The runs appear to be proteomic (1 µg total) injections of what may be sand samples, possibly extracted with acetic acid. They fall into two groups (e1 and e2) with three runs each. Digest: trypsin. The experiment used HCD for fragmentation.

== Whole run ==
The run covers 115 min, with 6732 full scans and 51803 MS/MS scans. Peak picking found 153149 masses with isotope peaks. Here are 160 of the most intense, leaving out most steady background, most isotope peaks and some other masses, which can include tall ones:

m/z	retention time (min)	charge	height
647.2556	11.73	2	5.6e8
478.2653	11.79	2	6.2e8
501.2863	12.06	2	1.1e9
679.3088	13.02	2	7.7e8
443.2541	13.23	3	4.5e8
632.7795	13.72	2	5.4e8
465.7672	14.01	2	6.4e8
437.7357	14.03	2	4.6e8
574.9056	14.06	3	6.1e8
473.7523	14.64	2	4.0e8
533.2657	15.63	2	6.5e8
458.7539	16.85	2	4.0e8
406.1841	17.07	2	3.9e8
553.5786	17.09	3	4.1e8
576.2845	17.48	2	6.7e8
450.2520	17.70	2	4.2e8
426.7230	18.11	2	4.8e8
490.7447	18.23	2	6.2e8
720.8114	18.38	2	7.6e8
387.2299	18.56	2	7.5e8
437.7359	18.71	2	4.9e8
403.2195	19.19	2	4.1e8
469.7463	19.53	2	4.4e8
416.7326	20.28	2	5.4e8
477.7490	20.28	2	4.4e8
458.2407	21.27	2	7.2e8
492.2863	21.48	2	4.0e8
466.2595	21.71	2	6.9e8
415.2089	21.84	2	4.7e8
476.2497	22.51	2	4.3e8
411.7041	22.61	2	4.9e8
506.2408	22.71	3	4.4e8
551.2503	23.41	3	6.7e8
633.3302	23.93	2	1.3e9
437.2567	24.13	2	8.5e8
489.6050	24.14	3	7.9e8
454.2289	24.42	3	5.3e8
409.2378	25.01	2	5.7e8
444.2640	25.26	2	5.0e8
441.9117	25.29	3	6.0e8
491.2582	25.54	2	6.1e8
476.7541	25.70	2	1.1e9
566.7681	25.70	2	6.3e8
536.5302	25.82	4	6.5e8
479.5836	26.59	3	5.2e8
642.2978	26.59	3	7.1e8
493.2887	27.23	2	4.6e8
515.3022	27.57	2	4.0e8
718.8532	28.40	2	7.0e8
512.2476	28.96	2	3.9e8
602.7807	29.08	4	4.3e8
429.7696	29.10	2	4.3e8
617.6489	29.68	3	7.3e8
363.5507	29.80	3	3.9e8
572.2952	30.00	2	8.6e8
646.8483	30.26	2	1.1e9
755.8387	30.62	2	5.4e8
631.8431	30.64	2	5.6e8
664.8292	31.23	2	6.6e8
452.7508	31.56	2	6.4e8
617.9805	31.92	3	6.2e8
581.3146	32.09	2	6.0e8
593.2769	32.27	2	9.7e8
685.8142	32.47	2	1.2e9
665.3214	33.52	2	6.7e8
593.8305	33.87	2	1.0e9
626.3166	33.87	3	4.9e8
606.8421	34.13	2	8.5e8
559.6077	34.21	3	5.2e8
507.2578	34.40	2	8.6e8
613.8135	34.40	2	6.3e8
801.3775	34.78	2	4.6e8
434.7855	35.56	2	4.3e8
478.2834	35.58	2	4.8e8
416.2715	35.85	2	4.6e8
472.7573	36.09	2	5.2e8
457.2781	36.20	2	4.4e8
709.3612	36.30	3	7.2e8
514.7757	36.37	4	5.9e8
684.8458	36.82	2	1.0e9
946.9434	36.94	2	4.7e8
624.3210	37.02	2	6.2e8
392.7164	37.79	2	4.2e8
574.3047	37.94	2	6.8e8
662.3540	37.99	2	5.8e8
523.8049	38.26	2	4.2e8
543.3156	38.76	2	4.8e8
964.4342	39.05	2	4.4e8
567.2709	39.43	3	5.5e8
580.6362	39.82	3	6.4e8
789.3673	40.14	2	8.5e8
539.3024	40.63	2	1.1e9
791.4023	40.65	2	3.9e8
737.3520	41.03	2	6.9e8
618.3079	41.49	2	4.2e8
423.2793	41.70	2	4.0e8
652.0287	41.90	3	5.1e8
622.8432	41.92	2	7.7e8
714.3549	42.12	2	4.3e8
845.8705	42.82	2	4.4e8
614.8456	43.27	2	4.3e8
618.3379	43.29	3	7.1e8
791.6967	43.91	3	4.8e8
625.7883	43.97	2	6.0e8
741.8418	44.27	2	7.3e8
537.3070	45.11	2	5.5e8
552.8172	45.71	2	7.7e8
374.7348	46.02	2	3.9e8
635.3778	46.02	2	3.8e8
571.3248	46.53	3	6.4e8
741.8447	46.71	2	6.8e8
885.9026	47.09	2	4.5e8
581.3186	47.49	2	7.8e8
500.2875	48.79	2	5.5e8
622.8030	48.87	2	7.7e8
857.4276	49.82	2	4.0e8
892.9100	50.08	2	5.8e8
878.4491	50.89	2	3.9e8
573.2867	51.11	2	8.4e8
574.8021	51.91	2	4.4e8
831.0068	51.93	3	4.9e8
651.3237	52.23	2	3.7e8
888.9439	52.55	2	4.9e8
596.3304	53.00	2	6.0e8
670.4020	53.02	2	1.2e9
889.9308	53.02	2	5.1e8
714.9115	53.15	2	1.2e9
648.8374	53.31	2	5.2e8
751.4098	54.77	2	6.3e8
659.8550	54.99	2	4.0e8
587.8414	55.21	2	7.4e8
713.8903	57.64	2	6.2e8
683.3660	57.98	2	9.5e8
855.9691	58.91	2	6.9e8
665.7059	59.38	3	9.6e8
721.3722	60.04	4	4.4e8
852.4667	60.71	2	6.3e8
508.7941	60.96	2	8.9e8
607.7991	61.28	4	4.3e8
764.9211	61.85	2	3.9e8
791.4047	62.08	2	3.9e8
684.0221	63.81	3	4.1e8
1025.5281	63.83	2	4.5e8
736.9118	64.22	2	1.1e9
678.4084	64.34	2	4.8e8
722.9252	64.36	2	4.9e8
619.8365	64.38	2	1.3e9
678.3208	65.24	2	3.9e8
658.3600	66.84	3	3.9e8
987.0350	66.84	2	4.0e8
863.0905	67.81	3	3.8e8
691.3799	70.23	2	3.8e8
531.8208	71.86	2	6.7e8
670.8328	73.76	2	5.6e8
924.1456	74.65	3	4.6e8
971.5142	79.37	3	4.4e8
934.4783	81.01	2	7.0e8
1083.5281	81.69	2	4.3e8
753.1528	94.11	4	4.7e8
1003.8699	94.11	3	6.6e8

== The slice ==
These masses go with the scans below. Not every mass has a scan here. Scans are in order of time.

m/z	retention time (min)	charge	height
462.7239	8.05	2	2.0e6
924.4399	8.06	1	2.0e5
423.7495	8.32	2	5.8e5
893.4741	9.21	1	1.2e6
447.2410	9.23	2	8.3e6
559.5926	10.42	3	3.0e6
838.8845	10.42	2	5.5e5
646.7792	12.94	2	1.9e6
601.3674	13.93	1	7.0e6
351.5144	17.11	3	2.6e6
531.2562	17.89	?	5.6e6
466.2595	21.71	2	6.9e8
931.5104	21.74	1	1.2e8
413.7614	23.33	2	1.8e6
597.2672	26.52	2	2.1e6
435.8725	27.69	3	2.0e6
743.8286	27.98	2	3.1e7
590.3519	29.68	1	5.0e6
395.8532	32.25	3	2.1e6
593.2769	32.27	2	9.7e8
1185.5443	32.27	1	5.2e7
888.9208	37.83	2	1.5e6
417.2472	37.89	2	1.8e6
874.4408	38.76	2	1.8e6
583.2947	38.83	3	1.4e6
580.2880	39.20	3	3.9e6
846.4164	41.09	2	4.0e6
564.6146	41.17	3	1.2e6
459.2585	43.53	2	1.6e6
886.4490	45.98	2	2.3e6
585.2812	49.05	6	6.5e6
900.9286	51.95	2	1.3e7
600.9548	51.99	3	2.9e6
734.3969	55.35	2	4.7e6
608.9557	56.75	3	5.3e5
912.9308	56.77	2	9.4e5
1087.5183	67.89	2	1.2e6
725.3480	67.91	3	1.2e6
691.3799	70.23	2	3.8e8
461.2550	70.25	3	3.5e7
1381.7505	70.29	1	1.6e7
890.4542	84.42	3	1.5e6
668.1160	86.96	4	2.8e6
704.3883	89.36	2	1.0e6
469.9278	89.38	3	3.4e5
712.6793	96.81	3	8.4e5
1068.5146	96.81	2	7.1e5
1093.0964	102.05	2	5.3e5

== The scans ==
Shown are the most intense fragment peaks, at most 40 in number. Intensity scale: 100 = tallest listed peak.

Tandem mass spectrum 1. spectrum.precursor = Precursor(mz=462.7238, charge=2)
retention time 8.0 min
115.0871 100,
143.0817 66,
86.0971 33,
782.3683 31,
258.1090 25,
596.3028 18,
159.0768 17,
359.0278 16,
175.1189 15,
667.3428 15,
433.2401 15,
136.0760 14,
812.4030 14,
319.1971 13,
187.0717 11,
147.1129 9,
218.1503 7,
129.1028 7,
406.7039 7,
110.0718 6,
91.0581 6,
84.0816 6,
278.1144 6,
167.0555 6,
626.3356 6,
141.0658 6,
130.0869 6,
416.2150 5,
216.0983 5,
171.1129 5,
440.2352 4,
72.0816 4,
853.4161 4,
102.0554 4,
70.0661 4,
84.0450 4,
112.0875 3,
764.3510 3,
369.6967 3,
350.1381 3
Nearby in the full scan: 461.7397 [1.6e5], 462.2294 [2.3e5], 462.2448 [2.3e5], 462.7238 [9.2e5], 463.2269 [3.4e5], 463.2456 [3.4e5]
Interpretation: AADAYNTAK, 99%
Assignments:
147.1129: y1
218.1503: y2
319.1971: y3
433.2401: y4
596.3028: y5
667.3428: y6
782.3683: y7
143.0817: b2
258.1090: b3
129.1028: y1-H2O
130.0869: y1-NH3
416.2150: y4-NH3
764.3510: y7-H2O
115.0871: a2
159.0768: internal-AD-CO
187.0717: internal-AD
216.0983: internal-NT
278.1144: internal-YN
84.0816: Imm-K-NH3
136.0760: Imm-Y

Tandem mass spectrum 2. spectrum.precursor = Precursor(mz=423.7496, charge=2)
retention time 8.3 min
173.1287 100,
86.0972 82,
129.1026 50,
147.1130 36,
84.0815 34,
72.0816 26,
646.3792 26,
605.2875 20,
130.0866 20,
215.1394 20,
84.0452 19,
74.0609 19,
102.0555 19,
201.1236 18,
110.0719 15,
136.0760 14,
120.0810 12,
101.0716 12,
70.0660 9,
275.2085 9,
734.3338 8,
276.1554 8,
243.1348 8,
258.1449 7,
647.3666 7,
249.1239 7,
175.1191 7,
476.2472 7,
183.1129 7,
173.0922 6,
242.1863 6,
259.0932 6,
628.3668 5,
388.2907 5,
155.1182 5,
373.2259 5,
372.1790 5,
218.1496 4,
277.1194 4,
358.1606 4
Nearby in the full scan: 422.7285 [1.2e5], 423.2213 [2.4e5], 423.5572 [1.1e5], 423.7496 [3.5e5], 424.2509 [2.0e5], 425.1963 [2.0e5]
Interpretation: TVEELKK, 50%; alternatively TVEEIKK, 50%
Leucine and isoleucine cannot be told apart here.
Assignments for the leading candidate:
147.1130: y1
275.2085: y2
388.2907: y3
646.3792: y5
373.2259: y6++
201.1236: b2
129.1026: y1-H2O
130.0866: y1-NH3
628.3668: y5-H2O
183.1129: b2-H2O
74.0609: a1
173.1287: a2
215.1394: internal-EL-CO
242.1863: internal-LK
243.1348: internal-EL
259.0932: internal-EE
358.1606: internal-VEE
372.1790: internal-EEL
72.0816: Imm-V
84.0452: Imm-E-H2O
84.0815: Imm-K-NH3
86.0972: Imm-L/I
102.0555: Imm-E

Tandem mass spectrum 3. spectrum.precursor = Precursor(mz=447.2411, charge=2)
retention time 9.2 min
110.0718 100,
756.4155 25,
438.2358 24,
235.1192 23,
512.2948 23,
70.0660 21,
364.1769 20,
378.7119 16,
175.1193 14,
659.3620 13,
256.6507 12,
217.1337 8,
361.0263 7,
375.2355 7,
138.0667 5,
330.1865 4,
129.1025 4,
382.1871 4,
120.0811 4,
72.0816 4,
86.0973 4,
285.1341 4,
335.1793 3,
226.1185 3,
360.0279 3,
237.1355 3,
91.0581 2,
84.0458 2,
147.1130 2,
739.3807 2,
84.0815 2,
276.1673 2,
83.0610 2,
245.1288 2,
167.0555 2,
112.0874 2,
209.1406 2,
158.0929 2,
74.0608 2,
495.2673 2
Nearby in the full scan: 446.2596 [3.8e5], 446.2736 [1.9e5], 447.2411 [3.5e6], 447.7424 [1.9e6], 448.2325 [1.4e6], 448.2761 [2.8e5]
Interpretation: HPFHVTR, 99%
Assignments:
175.1193: y1
276.1673: y2
375.2355: y3
512.2948: y4
256.6507: y4++
659.3620: y5
330.1865: y5++
756.4155: y6
378.7119: y6++
235.1192: b2
382.1871: b3
158.0929: y1-NH3
495.2673: y4-NH3
364.1769: b3-H2O
438.2358: prec-H2O++
209.1406: internal-HV-CO
217.1337: internal-PF-CO
237.1355: internal-HV
245.1288: internal-PF
285.1341: internal-FH
70.0660: Imm-P
72.0816: Imm-V
74.0608: Imm-T
110.0718: Imm-H
112.0874: Imm-R-NH3
120.0811: Imm-F

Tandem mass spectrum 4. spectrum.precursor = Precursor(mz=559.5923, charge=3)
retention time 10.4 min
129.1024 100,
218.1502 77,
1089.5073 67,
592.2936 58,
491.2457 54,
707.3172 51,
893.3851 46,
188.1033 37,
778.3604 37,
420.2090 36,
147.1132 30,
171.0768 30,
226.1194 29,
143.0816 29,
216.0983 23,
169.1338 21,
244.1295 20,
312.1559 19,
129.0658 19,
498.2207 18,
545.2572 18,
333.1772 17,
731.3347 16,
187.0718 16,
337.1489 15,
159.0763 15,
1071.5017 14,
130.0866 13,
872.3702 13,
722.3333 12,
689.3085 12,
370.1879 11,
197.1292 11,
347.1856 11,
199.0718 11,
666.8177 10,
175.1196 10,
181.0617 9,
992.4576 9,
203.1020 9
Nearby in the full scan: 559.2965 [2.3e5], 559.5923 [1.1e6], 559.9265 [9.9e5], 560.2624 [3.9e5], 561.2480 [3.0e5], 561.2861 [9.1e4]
Interpretation: NTEDKPVDADTASDAK, 99%
Assignments:
147.1132: y1
218.1502: y2
333.1772: y3
420.2090: y4
491.2457: y5
592.2936: y6
707.3172: y7
778.3604: y8
893.3851: y9
992.4576: y10
1089.5073: y11
545.2572: y11++
666.8177: y13++
731.3347: y14++
216.0983: b2
129.1024: y1-H2O
130.0866: y1-NH3
689.3085: y7-H2O
1071.5017: y11-H2O
722.3333: y14-H2O++
199.0718: b2-NH3
188.1033: a2
159.0763: internal-AS
169.1338: internal-PV-CO
187.0718: internal-DA
197.1292: internal-PV
244.1295: internal-DK
312.1559: internal-PVD
498.2207: internal-PVDAD

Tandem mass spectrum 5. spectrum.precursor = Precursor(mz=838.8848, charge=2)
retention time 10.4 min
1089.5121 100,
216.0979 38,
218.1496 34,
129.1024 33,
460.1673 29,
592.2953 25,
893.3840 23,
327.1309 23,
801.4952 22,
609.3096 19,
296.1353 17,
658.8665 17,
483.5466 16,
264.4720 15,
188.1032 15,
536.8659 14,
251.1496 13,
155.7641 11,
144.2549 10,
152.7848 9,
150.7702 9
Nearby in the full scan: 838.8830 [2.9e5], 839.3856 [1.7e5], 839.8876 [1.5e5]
Same neutral mass as scan 4, at another charge and at about the same time. Shared peaks include scan 4's b2, y2, y6, y9 and y11.
Interpretation: NTEDKPVDADTASDAK, 90%
Assignments:
218.1496: y2
592.2953: y6
893.3840: y9
1089.5121: y11
609.3096: y12++
216.0979: b2
460.1673: b4
129.1024: y1-H2O
327.1309: b3-H2O
188.1032: a2

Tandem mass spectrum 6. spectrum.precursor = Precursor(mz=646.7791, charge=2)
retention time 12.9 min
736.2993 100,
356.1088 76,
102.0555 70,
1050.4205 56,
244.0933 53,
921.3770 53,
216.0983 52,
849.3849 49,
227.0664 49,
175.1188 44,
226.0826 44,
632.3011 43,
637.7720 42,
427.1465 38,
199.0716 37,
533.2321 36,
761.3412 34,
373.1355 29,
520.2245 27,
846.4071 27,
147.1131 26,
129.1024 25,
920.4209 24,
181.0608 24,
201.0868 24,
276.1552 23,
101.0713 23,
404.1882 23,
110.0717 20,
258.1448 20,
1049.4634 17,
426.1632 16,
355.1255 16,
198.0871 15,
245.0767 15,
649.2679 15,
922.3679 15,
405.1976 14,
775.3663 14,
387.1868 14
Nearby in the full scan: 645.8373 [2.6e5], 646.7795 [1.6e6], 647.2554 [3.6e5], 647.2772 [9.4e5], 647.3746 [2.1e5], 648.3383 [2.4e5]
Interpretation: QDEALSEDEEK, 99%
Assignments:
147.1131: y1
276.1552: y2
405.1976: y3
520.2245: y4
649.2679: y5
736.2993: y6
849.3849: y7
920.4209: y8
1049.4634: y9
244.0933: b2
373.1355: b3
129.1024: y1-H2O
258.1448: y2-H2O
387.1868: y3-H2O
226.0826: b2-H2O
227.0664: b2-NH3
355.1255: b3-H2O
356.1088: b3-NH3
426.1632: b4-H2O
427.1465: b4-NH3
101.0713: a1
216.0983: a2
637.7720: prec-H2O++
201.0868: internal-EA
245.0767: internal-DE
102.0555: Imm-E
Another precursor seems to contribute: NEEC[+57.0215]EVENDR (2+, m/z 647.25): y1 175.1188, y3 404.1882, y4 533.2321, y5 632.3011, y6 761.3412, y7 921.3770, y8 1050.4205

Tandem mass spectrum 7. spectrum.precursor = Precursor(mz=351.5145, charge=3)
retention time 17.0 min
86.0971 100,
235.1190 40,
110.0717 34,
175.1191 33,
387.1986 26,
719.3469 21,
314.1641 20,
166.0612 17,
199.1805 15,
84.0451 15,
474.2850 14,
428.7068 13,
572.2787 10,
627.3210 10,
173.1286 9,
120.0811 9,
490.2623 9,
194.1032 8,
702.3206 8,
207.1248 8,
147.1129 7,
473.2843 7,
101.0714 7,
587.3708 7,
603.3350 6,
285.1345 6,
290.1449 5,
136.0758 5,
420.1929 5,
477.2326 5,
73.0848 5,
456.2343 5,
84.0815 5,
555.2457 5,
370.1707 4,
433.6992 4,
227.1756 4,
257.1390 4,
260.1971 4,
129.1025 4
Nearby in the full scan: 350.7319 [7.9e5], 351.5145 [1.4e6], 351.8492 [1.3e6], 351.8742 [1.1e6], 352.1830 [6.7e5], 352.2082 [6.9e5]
Interpretation: VPHFGQPDR, 99%
Assignments:
175.1191: y1
290.1449: y2
387.1986: y3
194.1032: y3++
572.2787: y5
719.3469: y6
428.7068: y7++
477.2326: y8++
370.1707: y3-NH3
702.3206: y6-NH3
420.1929: y7-NH3++
84.0451: Imm-Q-NH3
101.0714: Imm-Q
110.0717: Imm-H
120.0811: Imm-F

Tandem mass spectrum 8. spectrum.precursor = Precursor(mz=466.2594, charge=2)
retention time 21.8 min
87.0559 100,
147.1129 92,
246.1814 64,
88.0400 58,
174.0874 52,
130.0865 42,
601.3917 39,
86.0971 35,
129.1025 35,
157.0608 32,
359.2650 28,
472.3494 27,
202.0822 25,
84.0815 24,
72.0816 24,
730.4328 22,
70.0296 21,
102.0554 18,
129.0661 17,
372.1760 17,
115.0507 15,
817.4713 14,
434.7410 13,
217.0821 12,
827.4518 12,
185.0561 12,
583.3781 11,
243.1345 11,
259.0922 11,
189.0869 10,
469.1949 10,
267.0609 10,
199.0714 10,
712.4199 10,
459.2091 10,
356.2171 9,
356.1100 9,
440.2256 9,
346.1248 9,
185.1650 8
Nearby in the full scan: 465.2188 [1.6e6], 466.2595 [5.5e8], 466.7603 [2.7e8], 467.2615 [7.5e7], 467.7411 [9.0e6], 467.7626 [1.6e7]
Interpretation: NSEELLVK, 99%
Assignments:
147.1129: y1
246.1814: y2
359.2650: y3
472.3494: y4
601.3917: y5
730.4328: y6
817.4713: y7
202.0822: b2
129.1025: y1-H2O
130.0865: y1-NH3
583.3781: y5-H2O
712.4199: y6-H2O
185.0561: b2-NH3
87.0559: a1
174.0874: a2
189.0869: internal-SE-CO
199.0714: internal-SE-H2O
217.0821: internal-SE
243.1345: internal-EL
259.0922: internal-EE
346.1248: internal-SEE
356.2171: internal-ELL
372.1760: internal-EEL
459.2091: internal-SEEL
72.0816: Imm-V
84.0815: Imm-K-NH3
86.0971: Imm-L/I
102.0554: Imm-E

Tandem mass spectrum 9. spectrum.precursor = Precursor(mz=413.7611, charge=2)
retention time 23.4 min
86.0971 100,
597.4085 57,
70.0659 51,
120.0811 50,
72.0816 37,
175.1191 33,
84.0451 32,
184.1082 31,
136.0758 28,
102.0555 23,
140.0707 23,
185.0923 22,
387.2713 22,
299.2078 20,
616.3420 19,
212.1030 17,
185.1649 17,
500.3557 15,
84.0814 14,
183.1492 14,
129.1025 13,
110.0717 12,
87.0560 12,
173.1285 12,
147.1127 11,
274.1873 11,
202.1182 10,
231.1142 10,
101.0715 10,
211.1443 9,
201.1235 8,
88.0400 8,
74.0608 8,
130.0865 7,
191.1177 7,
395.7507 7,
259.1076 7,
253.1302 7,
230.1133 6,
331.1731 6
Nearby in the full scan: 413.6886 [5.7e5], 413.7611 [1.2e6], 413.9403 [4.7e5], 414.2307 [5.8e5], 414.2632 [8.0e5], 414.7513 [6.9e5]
Interpretation: QTPLLVR, 99%
Assignments:
175.1191: y1
274.1873: y2
387.2713: y3
500.3557: y4
597.4085: y5
299.2078: y5++
230.1133: b2
212.1030: b2-H2O
101.0715: a1
202.1182: a2
183.1492: internal-PL-CO
211.1443: internal-PL
70.0659: Imm-P
72.0816: Imm-V
74.0608: Imm-T
84.0451: Imm-Q-NH3
86.0971: Imm-L/I

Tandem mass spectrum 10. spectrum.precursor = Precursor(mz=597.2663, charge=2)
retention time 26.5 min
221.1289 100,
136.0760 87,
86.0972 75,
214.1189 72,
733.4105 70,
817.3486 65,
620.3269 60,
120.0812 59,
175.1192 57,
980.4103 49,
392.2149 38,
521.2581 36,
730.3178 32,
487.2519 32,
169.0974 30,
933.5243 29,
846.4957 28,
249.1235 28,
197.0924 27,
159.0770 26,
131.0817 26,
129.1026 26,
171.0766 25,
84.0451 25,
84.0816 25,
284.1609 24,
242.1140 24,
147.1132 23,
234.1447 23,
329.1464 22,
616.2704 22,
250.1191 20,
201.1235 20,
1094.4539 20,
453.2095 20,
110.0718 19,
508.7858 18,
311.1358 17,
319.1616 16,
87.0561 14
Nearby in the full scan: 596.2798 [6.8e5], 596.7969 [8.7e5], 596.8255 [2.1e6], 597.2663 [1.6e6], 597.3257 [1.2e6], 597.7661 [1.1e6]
Interpretation: VNYSNYYDR, 99%
Assignments:
175.1192: y1
453.2095: y3
616.2704: y4
730.3178: y5
817.3486: y6
980.4103: y7
1094.4539: y8
214.1189: b2
197.0924: b2-NH3
87.0561: Imm-N
136.0760: Imm-Y
Another precursor seems to contribute: ASTSLLVESASK (2+, m/z 596.83): y1 147.1132, b2 159.0770, y2 234.1447, y4 392.2149, y5 521.2581, y6 620.3269, y7 733.4105, y8 846.4957, y9 933.5243

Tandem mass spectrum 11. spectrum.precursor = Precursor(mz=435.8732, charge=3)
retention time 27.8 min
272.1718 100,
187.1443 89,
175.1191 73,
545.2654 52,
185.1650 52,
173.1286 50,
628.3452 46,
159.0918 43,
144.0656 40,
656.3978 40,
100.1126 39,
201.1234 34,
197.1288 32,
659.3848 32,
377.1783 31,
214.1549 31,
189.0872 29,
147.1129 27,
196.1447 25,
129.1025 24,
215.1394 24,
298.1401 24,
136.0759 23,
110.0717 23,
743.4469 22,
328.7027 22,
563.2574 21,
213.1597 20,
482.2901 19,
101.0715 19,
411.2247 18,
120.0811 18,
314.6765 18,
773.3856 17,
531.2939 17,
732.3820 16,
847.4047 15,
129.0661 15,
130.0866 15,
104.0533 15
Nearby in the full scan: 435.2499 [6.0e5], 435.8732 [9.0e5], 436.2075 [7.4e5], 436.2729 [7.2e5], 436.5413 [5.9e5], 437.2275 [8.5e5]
Interpretation: DTC[+57.0215]RPLWSDR, 99%
Assignments:
175.1191: y1
377.1783: y3
563.2574: y4
545.2654: y8++
189.0872: a2
159.0918: Imm-W

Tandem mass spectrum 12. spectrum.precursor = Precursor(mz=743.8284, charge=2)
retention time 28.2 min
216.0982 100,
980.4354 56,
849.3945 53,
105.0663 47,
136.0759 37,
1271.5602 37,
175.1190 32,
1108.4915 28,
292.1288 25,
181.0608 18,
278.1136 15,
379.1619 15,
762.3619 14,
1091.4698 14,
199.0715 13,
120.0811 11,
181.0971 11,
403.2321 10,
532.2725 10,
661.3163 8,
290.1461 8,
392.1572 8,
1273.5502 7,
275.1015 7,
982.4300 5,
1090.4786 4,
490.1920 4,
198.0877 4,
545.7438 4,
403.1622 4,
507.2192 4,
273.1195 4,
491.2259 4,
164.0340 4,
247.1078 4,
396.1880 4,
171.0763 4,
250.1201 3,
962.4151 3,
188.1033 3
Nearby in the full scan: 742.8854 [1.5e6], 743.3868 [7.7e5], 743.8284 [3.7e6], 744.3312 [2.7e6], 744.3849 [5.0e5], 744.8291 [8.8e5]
Interpretation: SQYQMSTEEIDR, 99%
Assignments:
175.1190: y1
290.1461: y2
403.2321: y3
532.2725: y4
661.3163: y5
762.3619: y6
849.3945: y7
980.4354: y8
1108.4915: y9
1271.5602: y10
216.0982: b2
379.1619: b3
507.2192: b4
273.1195: y2-NH3
1090.4786: y9-H2O
1091.4698: y9-NH3
545.7438: y9-H2O++
198.0877: b2-H2O
199.0715: b2-NH3
490.1920: b4-NH3
188.1033: a2
292.1288: internal-QY
136.0759: Imm-Y

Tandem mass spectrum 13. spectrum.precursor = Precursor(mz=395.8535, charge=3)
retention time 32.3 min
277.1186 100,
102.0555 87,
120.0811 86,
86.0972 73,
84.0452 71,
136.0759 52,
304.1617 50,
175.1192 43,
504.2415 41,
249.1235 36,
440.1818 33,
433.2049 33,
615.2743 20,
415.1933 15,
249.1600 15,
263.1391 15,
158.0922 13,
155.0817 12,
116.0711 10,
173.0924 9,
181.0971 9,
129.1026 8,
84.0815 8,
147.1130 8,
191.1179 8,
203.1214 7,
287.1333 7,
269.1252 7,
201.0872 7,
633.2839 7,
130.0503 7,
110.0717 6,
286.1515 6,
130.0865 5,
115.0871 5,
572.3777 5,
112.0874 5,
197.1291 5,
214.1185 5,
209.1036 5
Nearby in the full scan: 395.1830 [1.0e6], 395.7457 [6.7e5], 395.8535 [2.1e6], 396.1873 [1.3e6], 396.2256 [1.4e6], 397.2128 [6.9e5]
Interpretation: FEYIEAEER, 99%
Assignments:
175.1192: y1
304.1617: y2
433.2049: y3
504.2415: y4
633.2839: y5
277.1186: b2
440.1818: b3
158.0922: y1-NH3
286.1515: y2-H2O
287.1333: y2-NH3
415.1933: y3-H2O
615.2743: y5-H2O
249.1235: a2
173.0924: internal-EA-CO
201.0872: internal-EA
84.0452: Imm-E-H2O
86.0972: Imm-L/I
102.0555: Imm-E
112.0874: Imm-R-NH3
120.0811: Imm-F
136.0759: Imm-Y

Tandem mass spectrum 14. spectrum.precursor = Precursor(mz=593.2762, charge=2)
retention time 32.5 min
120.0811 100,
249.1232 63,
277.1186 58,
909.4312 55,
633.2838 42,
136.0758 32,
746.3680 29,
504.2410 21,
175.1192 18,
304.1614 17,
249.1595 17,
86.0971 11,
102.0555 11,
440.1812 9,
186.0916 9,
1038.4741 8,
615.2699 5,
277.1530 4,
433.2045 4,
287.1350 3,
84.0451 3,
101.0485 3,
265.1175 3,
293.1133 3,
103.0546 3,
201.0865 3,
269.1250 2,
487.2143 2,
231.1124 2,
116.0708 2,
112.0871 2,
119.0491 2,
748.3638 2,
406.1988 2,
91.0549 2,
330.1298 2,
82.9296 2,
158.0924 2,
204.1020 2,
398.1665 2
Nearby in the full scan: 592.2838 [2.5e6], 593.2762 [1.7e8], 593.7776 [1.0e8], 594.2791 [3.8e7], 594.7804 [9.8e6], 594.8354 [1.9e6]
Same neutral mass as scan 13, at another charge and at about the same time. Shared peaks include scan 13's b2, b3, y1, y2, y3, y4 and y5.
Interpretation: FEYIEAEER, 99%
Assignments:
175.1192: y1
304.1614: y2
433.2045: y3
504.2410: y4
633.2838: y5
746.3680: y6
909.4312: y7
1038.4741: y8
277.1186: b2
440.1812: b3
158.0924: y1-NH3
287.1350: y2-NH3
487.2143: y4-NH3
615.2699: y5-H2O
249.1232: a2
201.0865: internal-EA
249.1595: internal-YI-CO
265.1175: internal-EY-CO
277.1530: internal-YI
293.1133: internal-EY
330.1298: internal-EAE
406.1988: internal-EYI
84.0451: Imm-E-H2O
86.0971: Imm-L/I
102.0555: Imm-E
112.0871: Imm-R-NH3
120.0811: Imm-F
136.0758: Imm-Y

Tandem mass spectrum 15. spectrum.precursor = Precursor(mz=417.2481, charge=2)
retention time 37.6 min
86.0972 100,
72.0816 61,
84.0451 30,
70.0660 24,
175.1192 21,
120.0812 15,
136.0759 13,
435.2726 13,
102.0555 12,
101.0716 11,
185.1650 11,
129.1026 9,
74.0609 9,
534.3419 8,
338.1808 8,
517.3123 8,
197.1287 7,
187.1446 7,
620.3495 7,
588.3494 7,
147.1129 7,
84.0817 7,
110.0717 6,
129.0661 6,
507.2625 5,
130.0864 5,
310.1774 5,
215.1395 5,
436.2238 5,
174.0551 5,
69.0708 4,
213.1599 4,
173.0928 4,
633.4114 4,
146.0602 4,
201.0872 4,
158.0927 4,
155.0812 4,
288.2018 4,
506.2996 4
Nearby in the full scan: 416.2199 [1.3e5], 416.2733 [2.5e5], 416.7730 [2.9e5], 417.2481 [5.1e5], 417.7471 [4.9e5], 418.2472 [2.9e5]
Interpretation: EAVVFLR, 99%
Assignments:
175.1192: y1
288.2018: y2
435.2726: y3
534.3419: y4
633.4114: y5
201.0872: b2
158.0927: y1-NH3
517.3123: y4-NH3
102.0555: a1
173.0928: a2
72.0816: Imm-V
84.0451: Imm-E-H2O
86.0972: Imm-L/I
120.0812: Imm-F

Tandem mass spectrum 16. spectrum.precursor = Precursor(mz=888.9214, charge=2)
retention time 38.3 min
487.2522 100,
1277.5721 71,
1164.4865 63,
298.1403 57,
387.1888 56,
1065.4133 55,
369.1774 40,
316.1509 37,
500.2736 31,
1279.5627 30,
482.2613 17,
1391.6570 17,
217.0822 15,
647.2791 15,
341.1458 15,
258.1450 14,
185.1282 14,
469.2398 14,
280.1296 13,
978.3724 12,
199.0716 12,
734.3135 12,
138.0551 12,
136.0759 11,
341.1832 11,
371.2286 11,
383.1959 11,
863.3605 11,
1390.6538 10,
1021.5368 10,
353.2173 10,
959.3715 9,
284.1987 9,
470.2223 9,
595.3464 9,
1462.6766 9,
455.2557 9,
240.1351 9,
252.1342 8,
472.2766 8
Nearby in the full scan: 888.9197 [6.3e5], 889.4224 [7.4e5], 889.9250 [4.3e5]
Interpretation: ESVAIIVSDESC[+57.0215]PNEK, 99%
Assignments:
487.2522: y4
647.2791: y5
734.3135: y6
863.3605: y7
1065.4133: y9
1164.4865: y10
1277.5721: y11
1390.6538: y12
217.0822: b2
316.1509: b3
387.1888: b4
500.2736: b5
258.1450: y2-H2O
469.2398: y4-H2O
470.2223: y4-NH3
199.0716: b2-H2O
298.1403: b3-H2O
369.1774: b4-H2O
482.2613: b5-H2O
595.3464: b6-H2O
472.2766: a5
185.1282: internal-AI
284.1987: internal-VAI
341.1458: internal-PNE
371.2286: internal-SVAI
1391.6570: y12 isotope

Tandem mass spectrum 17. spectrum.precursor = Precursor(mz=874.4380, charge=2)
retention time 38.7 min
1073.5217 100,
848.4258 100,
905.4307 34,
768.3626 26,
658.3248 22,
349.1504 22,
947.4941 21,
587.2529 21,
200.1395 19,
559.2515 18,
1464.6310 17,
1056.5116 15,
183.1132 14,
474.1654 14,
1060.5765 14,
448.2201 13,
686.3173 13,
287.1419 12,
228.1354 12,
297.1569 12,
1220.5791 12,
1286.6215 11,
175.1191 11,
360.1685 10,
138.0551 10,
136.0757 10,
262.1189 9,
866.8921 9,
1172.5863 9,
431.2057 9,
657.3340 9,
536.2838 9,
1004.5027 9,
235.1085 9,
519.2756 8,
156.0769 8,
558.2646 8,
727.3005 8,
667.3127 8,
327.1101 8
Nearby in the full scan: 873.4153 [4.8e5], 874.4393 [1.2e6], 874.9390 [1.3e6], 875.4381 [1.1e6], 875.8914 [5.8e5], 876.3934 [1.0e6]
Interpretation: QVSFNVPAGTNNGDSLK, 90%
Assignments:
519.2756: y5
848.4258: y8
905.4307: y9
1073.5217: y11
1172.5863: y12
228.1354: b2
1286.6215: b13
1056.5116: y11-NH3
297.1569: b3-H2O
558.2646: b5-H2O
559.2515: b5-NH3
657.3340: b6-H2O
658.3248: b6-NH3
200.1395: a2
235.1085: internal-SF
262.1189: internal-FN
349.1504: internal-SFN
448.2201: internal-VSFN

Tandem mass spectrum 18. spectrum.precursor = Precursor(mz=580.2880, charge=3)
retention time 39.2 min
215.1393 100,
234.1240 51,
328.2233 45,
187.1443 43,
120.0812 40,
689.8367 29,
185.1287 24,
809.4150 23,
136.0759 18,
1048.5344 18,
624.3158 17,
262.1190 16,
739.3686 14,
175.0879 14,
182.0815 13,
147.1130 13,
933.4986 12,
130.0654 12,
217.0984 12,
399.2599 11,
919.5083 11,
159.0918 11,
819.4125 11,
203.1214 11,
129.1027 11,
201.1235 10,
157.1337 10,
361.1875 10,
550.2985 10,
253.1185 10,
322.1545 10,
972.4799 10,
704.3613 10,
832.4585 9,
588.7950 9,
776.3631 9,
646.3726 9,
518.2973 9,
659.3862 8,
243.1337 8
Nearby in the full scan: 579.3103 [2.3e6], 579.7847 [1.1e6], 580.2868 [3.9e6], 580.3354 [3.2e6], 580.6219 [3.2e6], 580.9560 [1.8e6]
Interpretation: NFVMAQDTADRLTEK, 99%
Assignments:
147.1130: y1
832.4585: y7
933.4986: y8
1048.5344: y9
588.7950: y10++
624.3158: y11++
689.8367: y12++
739.3686: y13++
262.1190: b2
361.1875: b3
129.1027: y1-H2O
234.1240: a2
120.0812: Imm-F

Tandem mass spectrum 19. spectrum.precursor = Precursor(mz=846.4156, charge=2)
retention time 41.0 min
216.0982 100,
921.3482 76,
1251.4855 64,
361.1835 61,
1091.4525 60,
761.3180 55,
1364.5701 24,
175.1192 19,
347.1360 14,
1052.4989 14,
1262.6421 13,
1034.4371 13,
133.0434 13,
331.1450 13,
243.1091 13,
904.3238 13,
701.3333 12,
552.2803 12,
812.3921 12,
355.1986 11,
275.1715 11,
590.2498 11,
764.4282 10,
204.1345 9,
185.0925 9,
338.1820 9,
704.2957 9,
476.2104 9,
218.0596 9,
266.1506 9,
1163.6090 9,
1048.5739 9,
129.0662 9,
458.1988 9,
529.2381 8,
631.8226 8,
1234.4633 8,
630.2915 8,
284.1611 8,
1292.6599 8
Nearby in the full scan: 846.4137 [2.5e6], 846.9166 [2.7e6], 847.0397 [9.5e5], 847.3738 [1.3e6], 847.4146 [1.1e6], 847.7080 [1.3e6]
Interpretation: LGGDSPLSENGLNYAGK, 90%
Assignments:
204.1345: y2
275.1715: y3
552.2803: y5
1052.4989: y10
1262.6421: y12
631.8226: y12++

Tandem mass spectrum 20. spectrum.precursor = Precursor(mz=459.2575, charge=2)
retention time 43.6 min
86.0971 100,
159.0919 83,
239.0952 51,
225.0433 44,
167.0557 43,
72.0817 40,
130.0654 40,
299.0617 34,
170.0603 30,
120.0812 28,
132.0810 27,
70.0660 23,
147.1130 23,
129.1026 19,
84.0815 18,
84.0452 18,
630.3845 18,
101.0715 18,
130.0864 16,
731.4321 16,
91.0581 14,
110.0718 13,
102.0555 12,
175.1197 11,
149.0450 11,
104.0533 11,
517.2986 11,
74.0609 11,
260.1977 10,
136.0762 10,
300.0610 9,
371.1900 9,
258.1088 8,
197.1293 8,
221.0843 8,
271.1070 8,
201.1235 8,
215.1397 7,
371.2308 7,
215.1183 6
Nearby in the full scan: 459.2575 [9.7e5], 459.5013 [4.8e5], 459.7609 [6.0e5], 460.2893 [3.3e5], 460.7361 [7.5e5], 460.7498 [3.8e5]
Interpretation: WTLEQLK, 98%
Assignments:
147.1130: y1
260.1977: y2
517.2986: y4
630.3845: y5
731.4321: y6
129.1026: y1-H2O
130.0864: y1-NH3
371.2308: y3-NH3
74.0609: Imm-T
84.0452: Imm-E-H2O
84.0815: Imm-K-NH3
86.0971: Imm-L/I
101.0715: Imm-Q
102.0555: Imm-E
159.0919: Imm-W

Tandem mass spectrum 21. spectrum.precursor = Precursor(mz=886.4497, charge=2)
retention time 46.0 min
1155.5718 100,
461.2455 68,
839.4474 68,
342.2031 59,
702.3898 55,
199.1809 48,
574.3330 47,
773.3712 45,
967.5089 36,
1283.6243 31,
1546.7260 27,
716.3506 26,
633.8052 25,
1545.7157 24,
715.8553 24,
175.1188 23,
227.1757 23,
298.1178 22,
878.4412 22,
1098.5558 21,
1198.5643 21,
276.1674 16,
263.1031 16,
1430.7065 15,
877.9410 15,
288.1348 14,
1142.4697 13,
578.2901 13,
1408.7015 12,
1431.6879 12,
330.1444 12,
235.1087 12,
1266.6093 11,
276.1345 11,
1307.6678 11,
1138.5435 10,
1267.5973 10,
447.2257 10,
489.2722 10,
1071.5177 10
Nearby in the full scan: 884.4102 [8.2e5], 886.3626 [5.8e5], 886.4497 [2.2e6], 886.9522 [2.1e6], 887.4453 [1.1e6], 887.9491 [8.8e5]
Interpretation: LIDFQGMQHQIGQTR, 99%
Assignments:
175.1188: y1
276.1674: y2
461.2455: y4
574.3330: y5
702.3898: y6
839.4474: y7
967.5089: y8
1098.5558: y9
1155.5718: y10
578.2901: y10++
1283.6243: y11
1430.7065: y12
715.8553: y12++
1545.7157: y13
773.3712: y13++
227.1757: b2
342.2031: b3
489.2722: b4
1198.5643: b10
1138.5435: y10-NH3
1266.6093: y11-NH3
633.8052: y11-NH3++
199.1809: a2
877.9410: prec-NH3++
235.1087: internal-DF-CO
263.1031: internal-DF
276.1345: internal-FQ
716.3506: y12++ isotope
878.4412: prec-NH3++ isotope
1546.7260: y13 isotope

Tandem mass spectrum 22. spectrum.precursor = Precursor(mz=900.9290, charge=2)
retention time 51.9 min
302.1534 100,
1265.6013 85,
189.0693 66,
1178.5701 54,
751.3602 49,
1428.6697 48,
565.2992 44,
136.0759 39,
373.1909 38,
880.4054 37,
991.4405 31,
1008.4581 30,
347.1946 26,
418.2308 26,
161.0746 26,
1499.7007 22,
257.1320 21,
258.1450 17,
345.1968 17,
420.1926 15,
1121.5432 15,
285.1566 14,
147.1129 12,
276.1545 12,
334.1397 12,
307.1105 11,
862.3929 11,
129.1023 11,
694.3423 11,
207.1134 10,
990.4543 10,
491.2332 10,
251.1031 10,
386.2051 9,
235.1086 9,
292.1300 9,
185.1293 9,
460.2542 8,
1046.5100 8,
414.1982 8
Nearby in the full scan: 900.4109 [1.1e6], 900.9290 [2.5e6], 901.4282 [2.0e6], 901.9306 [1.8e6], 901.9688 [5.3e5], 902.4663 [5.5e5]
Interpretation: GMLAYSGLQEGEFAAEK, 99%
Assignments:
147.1129: y1
276.1545: y2
347.1946: y3
418.2308: y4
565.2992: y5
694.3423: y6
751.3602: y7
880.4054: y8
1008.4581: y9
1121.5432: y10
1178.5701: y11
1265.6013: y12
1428.6697: y13
1499.7007: y14
189.0693: b2
302.1534: b3
373.1909: b4
129.1023: y1-H2O
258.1450: y2-H2O
862.3929: y8-H2O
990.4543: y9-H2O
991.4405: y9-NH3
161.0746: a2
345.1968: a4
185.1293: internal-LA
207.1134: internal-AY-CO
235.1086: internal-AY
251.1031: internal-YS
334.1397: internal-GEF
386.2051: internal-SGLQ
136.0759: Imm-Y

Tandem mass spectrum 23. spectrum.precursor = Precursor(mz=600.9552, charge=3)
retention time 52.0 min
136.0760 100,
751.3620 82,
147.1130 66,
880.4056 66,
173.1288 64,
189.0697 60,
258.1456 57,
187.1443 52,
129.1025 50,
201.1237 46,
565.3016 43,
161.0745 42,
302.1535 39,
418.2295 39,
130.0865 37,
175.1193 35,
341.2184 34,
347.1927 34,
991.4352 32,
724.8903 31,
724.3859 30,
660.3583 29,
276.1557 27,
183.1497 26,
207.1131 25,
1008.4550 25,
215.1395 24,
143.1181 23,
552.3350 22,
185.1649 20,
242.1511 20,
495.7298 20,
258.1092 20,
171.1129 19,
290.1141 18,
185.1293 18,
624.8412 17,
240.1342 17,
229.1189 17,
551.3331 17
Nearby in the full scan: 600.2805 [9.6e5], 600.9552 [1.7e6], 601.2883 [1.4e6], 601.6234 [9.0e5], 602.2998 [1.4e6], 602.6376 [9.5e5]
Same neutral mass as scan 22, in a different charge state and at about the same time. Recurring here: that scan's y1, y2, y3, y4, y5, y7, y8 and y9.
Interpretation: GMLAYSGLQEGEFAAEK, 99%
Assignments:
147.1130: y1
276.1557: y2
347.1927: y3
418.2295: y4
565.3016: y5
751.3620: y7
880.4056: y8
1008.4550: y9
189.0697: b2
302.1535: b3
129.1025: y1-H2O
130.0865: y1-NH3
258.1456: y2-H2O
991.4352: y9-NH3
495.7298: y9-H2O++
161.0745: a2
143.1181: internal-GL-CO
171.1129: internal-GL
185.1293: internal-LA
242.1511: internal-LQ
258.1092: internal-QE
136.0760: Imm-Y

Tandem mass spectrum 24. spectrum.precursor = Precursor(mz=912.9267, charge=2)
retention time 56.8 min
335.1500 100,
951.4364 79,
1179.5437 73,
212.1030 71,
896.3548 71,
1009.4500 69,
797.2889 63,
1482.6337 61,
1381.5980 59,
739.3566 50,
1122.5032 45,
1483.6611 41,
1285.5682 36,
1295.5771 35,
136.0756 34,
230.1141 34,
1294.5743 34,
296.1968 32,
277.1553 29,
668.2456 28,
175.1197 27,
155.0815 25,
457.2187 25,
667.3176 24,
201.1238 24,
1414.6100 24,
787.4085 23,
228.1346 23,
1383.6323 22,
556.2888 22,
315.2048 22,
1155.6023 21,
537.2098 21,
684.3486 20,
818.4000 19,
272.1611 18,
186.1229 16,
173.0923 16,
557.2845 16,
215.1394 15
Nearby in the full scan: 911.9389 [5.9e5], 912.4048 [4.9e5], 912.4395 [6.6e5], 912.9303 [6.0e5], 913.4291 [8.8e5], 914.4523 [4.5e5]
Interpretation: ATGLTSDGLLVEMSDC[+57.0215]R, 99%
Assignments:
175.1197: y1
335.1500: y2
537.2098: y4
668.2456: y5
797.2889: y6
896.3548: y7
1009.4500: y8
1179.5437: y10
1294.5743: y11
1381.5980: y12
1482.6337: y13
173.0923: b2
230.1141: b3
155.0815: b2-H2O
212.1030: b3-H2O
215.1394: internal-LT
272.1611: internal-TGL
1295.5771: y11 isotope

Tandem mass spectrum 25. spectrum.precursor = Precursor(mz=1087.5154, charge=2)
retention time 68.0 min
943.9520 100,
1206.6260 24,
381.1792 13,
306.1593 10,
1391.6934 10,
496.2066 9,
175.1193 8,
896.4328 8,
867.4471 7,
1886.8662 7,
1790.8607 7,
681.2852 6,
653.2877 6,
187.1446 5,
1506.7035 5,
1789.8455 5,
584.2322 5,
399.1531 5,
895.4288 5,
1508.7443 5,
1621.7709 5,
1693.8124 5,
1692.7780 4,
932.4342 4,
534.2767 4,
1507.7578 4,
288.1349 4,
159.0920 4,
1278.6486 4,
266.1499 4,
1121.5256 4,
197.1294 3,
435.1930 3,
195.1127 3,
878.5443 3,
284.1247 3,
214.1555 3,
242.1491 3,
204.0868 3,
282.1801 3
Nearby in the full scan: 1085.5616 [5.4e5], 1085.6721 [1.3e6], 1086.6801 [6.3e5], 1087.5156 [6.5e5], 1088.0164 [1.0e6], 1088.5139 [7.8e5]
Interpretation: WTPPADDGGAPIEGYLVEMR, 99%
Assignments:
175.1193: y1
306.1593: y2
534.2767: y4
867.4471: y7
1206.6260: y10
1391.6934: y13
1506.7035: y14
1621.7709: y15
1692.7780: y16
1789.8455: y17
895.4288: y17++
1886.8662: y18
943.9520: y18++
288.1349: b2
195.1127: internal-PP
266.1499: internal-PPA
282.1801: internal-API
284.1247: internal-PAD
381.1792: internal-PPAD
399.1531: internal-PADD
496.2066: internal-PPADD
159.0920: Imm-W
1790.8607: y17 isotope

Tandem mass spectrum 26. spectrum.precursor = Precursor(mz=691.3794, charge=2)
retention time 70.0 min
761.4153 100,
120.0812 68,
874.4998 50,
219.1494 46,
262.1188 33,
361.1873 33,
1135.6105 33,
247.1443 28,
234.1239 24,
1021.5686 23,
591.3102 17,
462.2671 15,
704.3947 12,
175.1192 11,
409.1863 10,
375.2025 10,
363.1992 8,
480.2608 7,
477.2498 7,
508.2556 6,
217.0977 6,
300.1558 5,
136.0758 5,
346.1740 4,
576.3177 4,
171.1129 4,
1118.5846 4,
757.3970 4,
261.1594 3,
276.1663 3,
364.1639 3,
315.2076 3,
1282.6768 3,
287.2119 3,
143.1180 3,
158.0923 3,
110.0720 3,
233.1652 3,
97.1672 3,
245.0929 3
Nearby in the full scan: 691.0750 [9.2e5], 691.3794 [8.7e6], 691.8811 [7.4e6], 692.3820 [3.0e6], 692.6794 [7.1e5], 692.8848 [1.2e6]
Interpretation: VFNFLGLEVSTR, 99%
Assignments:
175.1192: y1
276.1663: y2
363.1992: y3
462.2671: y4
591.3102: y5
704.3947: y6
761.4153: y7
874.4998: y8
1021.5686: y9
1135.6105: y10
1282.6768: y11
247.1443: b2
361.1873: b3
508.2556: b4
158.0923: y1-NH3
346.1740: y3-NH3
1118.5846: y10-NH3
219.1494: a2
480.2608: a4
143.1180: internal-LG-CO
171.1129: internal-LG
233.1652: internal-FL-CO
234.1239: internal-FN-CO
261.1594: internal-FL
262.1188: internal-FN
300.1558: internal-GLE
375.2025: internal-NFL
409.1863: internal-FNF
120.0812: Imm-F

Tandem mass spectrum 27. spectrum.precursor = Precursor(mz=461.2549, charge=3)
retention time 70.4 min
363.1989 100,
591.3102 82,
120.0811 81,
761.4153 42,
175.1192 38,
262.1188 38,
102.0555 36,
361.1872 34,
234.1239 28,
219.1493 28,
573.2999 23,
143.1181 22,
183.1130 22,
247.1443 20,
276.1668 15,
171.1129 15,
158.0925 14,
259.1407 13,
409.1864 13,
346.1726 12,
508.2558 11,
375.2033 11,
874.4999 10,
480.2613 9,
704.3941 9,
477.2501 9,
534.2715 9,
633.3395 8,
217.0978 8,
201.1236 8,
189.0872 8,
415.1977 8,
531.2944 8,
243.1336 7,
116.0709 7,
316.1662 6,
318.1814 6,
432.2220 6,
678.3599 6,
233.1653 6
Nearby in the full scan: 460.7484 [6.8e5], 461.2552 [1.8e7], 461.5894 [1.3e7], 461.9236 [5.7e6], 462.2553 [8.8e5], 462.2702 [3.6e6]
The same neutral mass as scan 26, at another charge and at about the same time. The peaks in common include that scan's b4, y1, y2, y3, y5, y6, y7 and y8.
Interpretation: VFNFLGLEVSTR, 99%
Assignments:
175.1192: y1
276.1668: y2
363.1989: y3
591.3102: y5
704.3941: y6
761.4153: y7
874.4999: y8
247.1443: b2
361.1872: b3
508.2558: b4
678.3599: b6
158.0925: y1-NH3
259.1407: y2-NH3
346.1726: y3-NH3
573.2999: y5-H2O
219.1493: a2
480.2613: a4
143.1181: internal-LG-CO
171.1129: internal-LG
189.0872: internal-ST
234.1239: internal-FN-CO
243.1336: internal-LE
262.1188: internal-FN
318.1814: internal-FLG
375.2033: internal-NFL
409.1864: internal-FNF
432.2220: internal-NFLG
102.0555: Imm-E
120.0811: Imm-F

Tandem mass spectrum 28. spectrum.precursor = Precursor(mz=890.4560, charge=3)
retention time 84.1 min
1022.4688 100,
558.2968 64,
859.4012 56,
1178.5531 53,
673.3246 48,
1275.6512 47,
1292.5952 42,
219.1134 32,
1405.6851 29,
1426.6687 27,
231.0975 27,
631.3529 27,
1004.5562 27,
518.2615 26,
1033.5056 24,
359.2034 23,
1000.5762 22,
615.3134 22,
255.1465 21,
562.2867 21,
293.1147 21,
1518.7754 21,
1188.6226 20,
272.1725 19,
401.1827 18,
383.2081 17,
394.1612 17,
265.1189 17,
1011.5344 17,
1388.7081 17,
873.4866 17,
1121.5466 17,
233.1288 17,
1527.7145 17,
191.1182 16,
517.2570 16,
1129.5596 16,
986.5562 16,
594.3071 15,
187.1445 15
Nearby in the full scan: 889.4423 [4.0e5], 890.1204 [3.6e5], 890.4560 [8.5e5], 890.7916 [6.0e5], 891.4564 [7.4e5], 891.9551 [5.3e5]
Interpretation: FATEIAPYASVIINGVYWDAQSPR at M+1, 99%
Assignments:
272.1725: y2
359.2034: y3
558.2968: y5
673.3246: y6
859.4012: y7
1022.4688: y8
1121.5466: y9
1178.5531: y10
1292.5952: y11
1405.6851: y12
1518.7754: y13
219.1134: b2
562.2867: b5
255.1465: y2-NH3
615.3134: b6-H2O
1033.5056: b10-H2O
191.1182: a2
231.0975: internal-TE
518.2615: internal-PYASV

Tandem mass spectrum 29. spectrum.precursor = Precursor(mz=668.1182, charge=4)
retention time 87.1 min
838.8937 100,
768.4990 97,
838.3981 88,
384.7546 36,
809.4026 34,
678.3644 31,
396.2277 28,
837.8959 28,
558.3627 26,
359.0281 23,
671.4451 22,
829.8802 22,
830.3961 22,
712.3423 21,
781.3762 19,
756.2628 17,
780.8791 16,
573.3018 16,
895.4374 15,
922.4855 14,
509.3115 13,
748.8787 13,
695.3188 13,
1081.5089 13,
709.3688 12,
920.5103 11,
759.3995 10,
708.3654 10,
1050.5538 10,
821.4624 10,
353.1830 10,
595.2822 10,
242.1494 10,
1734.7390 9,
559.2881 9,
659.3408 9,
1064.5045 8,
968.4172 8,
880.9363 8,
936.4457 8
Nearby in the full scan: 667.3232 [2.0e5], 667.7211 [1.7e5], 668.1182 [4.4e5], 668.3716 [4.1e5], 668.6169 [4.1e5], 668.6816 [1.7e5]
Interpretation: not identified

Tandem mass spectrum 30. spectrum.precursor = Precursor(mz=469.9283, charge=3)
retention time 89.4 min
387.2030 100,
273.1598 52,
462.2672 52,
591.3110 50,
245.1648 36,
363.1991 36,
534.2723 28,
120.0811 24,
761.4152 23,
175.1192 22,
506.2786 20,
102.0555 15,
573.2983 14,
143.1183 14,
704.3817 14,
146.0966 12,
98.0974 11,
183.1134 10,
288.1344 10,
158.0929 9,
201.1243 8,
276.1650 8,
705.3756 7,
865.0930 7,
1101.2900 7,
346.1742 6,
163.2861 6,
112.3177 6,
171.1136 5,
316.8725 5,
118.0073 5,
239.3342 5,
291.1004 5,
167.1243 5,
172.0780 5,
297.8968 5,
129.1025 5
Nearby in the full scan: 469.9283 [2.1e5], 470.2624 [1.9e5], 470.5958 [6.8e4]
Against scan 26, this peptide measures about 26.02 Da heavier. The peaks in common include that scan's y1, y2, y3, y4, y5 and y7. Moved by the same mass: that scan's b2 to 273.1598, b3 to 387.2030, b4 to 534.2723.
Interpretation: [+26.0157]-VFNFLGLEVSTR, 90%
Assignments:
175.1192: y1
276.1650: y2
363.1991: y3
462.2672: y4
591.3110: y5
761.4152: y7
273.1598: b2
387.2030: b3
534.2723: b4
704.3817: b6
158.0929: y1-NH3
346.1742: y3-NH3
573.2983: y5-H2O
98.0974: a1
245.1648: a2
506.2786: a4
143.1183: internal-LG-CO
171.1136: internal-LG
102.0555: Imm-E
120.0811: Imm-F

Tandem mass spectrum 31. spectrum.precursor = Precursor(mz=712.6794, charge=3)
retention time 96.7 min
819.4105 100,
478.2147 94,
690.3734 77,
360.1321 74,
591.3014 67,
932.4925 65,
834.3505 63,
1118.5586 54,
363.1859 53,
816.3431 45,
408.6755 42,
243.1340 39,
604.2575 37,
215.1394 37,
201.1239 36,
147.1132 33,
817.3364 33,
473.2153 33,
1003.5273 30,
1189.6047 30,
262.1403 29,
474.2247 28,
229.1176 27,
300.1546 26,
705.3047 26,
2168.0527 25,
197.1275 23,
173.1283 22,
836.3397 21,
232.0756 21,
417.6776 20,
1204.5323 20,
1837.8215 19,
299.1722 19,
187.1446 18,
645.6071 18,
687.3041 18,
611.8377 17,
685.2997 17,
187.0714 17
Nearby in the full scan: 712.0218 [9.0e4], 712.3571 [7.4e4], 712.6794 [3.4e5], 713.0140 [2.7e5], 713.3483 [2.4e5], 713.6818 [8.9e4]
Interpretation: C[+57.0215]AQLMTELADALEVLDTDK, 99%
Assignments:
147.1132: y1
262.1403: y2
363.1859: y3
478.2147: y4
591.3014: y5
690.3734: y6
819.4105: y7
932.4925: y8
1003.5273: y9
1118.5586: y10
1189.6047: y11
232.0756: b2
360.1321: b3
473.2153: b4
604.2575: b5
705.3047: b6
834.3505: b7
1204.5323: b11
687.3041: b6-H2O
816.3431: b7-H2O
187.0714: internal-AD
201.1239: internal-EV-CO
215.1394: internal-EL-CO
229.1176: internal-EV
243.1340: internal-EL
300.1546: internal-LAD

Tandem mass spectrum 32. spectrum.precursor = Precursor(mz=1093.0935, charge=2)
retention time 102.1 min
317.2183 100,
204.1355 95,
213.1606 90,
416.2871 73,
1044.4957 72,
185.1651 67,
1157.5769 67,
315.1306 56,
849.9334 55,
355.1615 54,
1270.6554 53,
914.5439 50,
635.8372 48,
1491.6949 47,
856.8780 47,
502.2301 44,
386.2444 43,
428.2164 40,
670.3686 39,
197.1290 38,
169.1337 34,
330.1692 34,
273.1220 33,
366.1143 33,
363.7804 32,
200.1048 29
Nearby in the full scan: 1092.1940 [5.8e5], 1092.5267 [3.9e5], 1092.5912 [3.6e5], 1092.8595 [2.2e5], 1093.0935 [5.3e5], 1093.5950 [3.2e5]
Interpretation: VPSPQEFMQLIDAQLAVLGK at M+1, 90%
Assignments:
204.1355: y2
317.2183: y3
416.2871: y4
914.5439: y9
197.1290: b2
1044.4957: b9
1157.5769: b10
1270.6554: b11
169.1337: a2
185.1651: internal-VL-CO
200.1048: internal-AQ
213.1606: internal-VL
315.1306: internal-DAQ
355.1615: internal-PQE
428.2164: internal-IDAQ
502.2301: internal-PQEF

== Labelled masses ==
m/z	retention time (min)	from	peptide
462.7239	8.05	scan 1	AADAYNTAK
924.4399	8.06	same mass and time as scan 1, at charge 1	AADAYNTAK
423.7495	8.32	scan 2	TVEELKK (I or L uncertain)
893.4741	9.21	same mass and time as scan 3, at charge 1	HPFHVTR
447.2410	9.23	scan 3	HPFHVTR
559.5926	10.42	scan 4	NTEDKPVDADTASDAK
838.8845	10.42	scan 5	NTEDKPVDADTASDAK
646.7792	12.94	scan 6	QDEALSEDEEK
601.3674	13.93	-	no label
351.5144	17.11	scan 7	VPHFGQPDR
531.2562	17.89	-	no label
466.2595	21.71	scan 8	NSEELLVK
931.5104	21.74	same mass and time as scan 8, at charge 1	NSEELLVK
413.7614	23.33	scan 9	QTPLLVR
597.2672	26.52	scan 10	VNYSNYYDR
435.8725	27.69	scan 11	DTC[+57.0215]RPLWSDR
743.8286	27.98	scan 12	SQYQMSTEEIDR
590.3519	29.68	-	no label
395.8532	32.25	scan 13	FEYIEAEER
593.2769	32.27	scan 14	FEYIEAEER
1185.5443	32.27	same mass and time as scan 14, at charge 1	FEYIEAEER
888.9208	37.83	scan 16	ESVAIIVSDESC[+57.0215]PNEK
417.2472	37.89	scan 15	EAVVFLR
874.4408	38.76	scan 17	QVSFNVPAGTNNGDSLK
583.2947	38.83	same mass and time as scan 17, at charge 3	QVSFNVPAGTNNGDSLK
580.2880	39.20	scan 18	NFVMAQDTADRLTEK
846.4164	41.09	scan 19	LGGDSPLSENGLNYAGK
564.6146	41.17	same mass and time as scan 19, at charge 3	LGGDSPLSENGLNYAGK
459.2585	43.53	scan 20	WTLEQLK
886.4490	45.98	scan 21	LIDFQGMQHQIGQTR
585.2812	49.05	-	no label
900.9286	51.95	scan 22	GMLAYSGLQEGEFAAEK
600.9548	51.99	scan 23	GMLAYSGLQEGEFAAEK
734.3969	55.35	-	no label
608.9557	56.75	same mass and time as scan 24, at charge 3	ATGLTSDGLLVEMSDC[+57.0215]R
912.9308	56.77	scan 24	ATGLTSDGLLVEMSDC[+57.0215]R
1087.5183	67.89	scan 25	WTPPADDGGAPIEGYLVEMR
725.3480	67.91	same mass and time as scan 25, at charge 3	WTPPADDGGAPIEGYLVEMR
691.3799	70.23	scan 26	VFNFLGLEVSTR
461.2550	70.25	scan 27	VFNFLGLEVSTR
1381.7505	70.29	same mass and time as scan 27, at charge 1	VFNFLGLEVSTR
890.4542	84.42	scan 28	FATEIAPYASVIINGVYWDAQSPR at M+1
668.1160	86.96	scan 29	no label
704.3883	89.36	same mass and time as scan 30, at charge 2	[+26.0157]-VFNFLGLEVSTR
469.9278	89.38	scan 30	[+26.0157]-VFNFLGLEVSTR
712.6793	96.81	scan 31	C[+57.0215]AQLMTELADALEVLDTDK
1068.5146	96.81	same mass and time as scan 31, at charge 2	C[+57.0215]AQLMTELADALEVLDTDK
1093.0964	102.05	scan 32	VPSPQEFMQLIDAQLAVLGK at M+1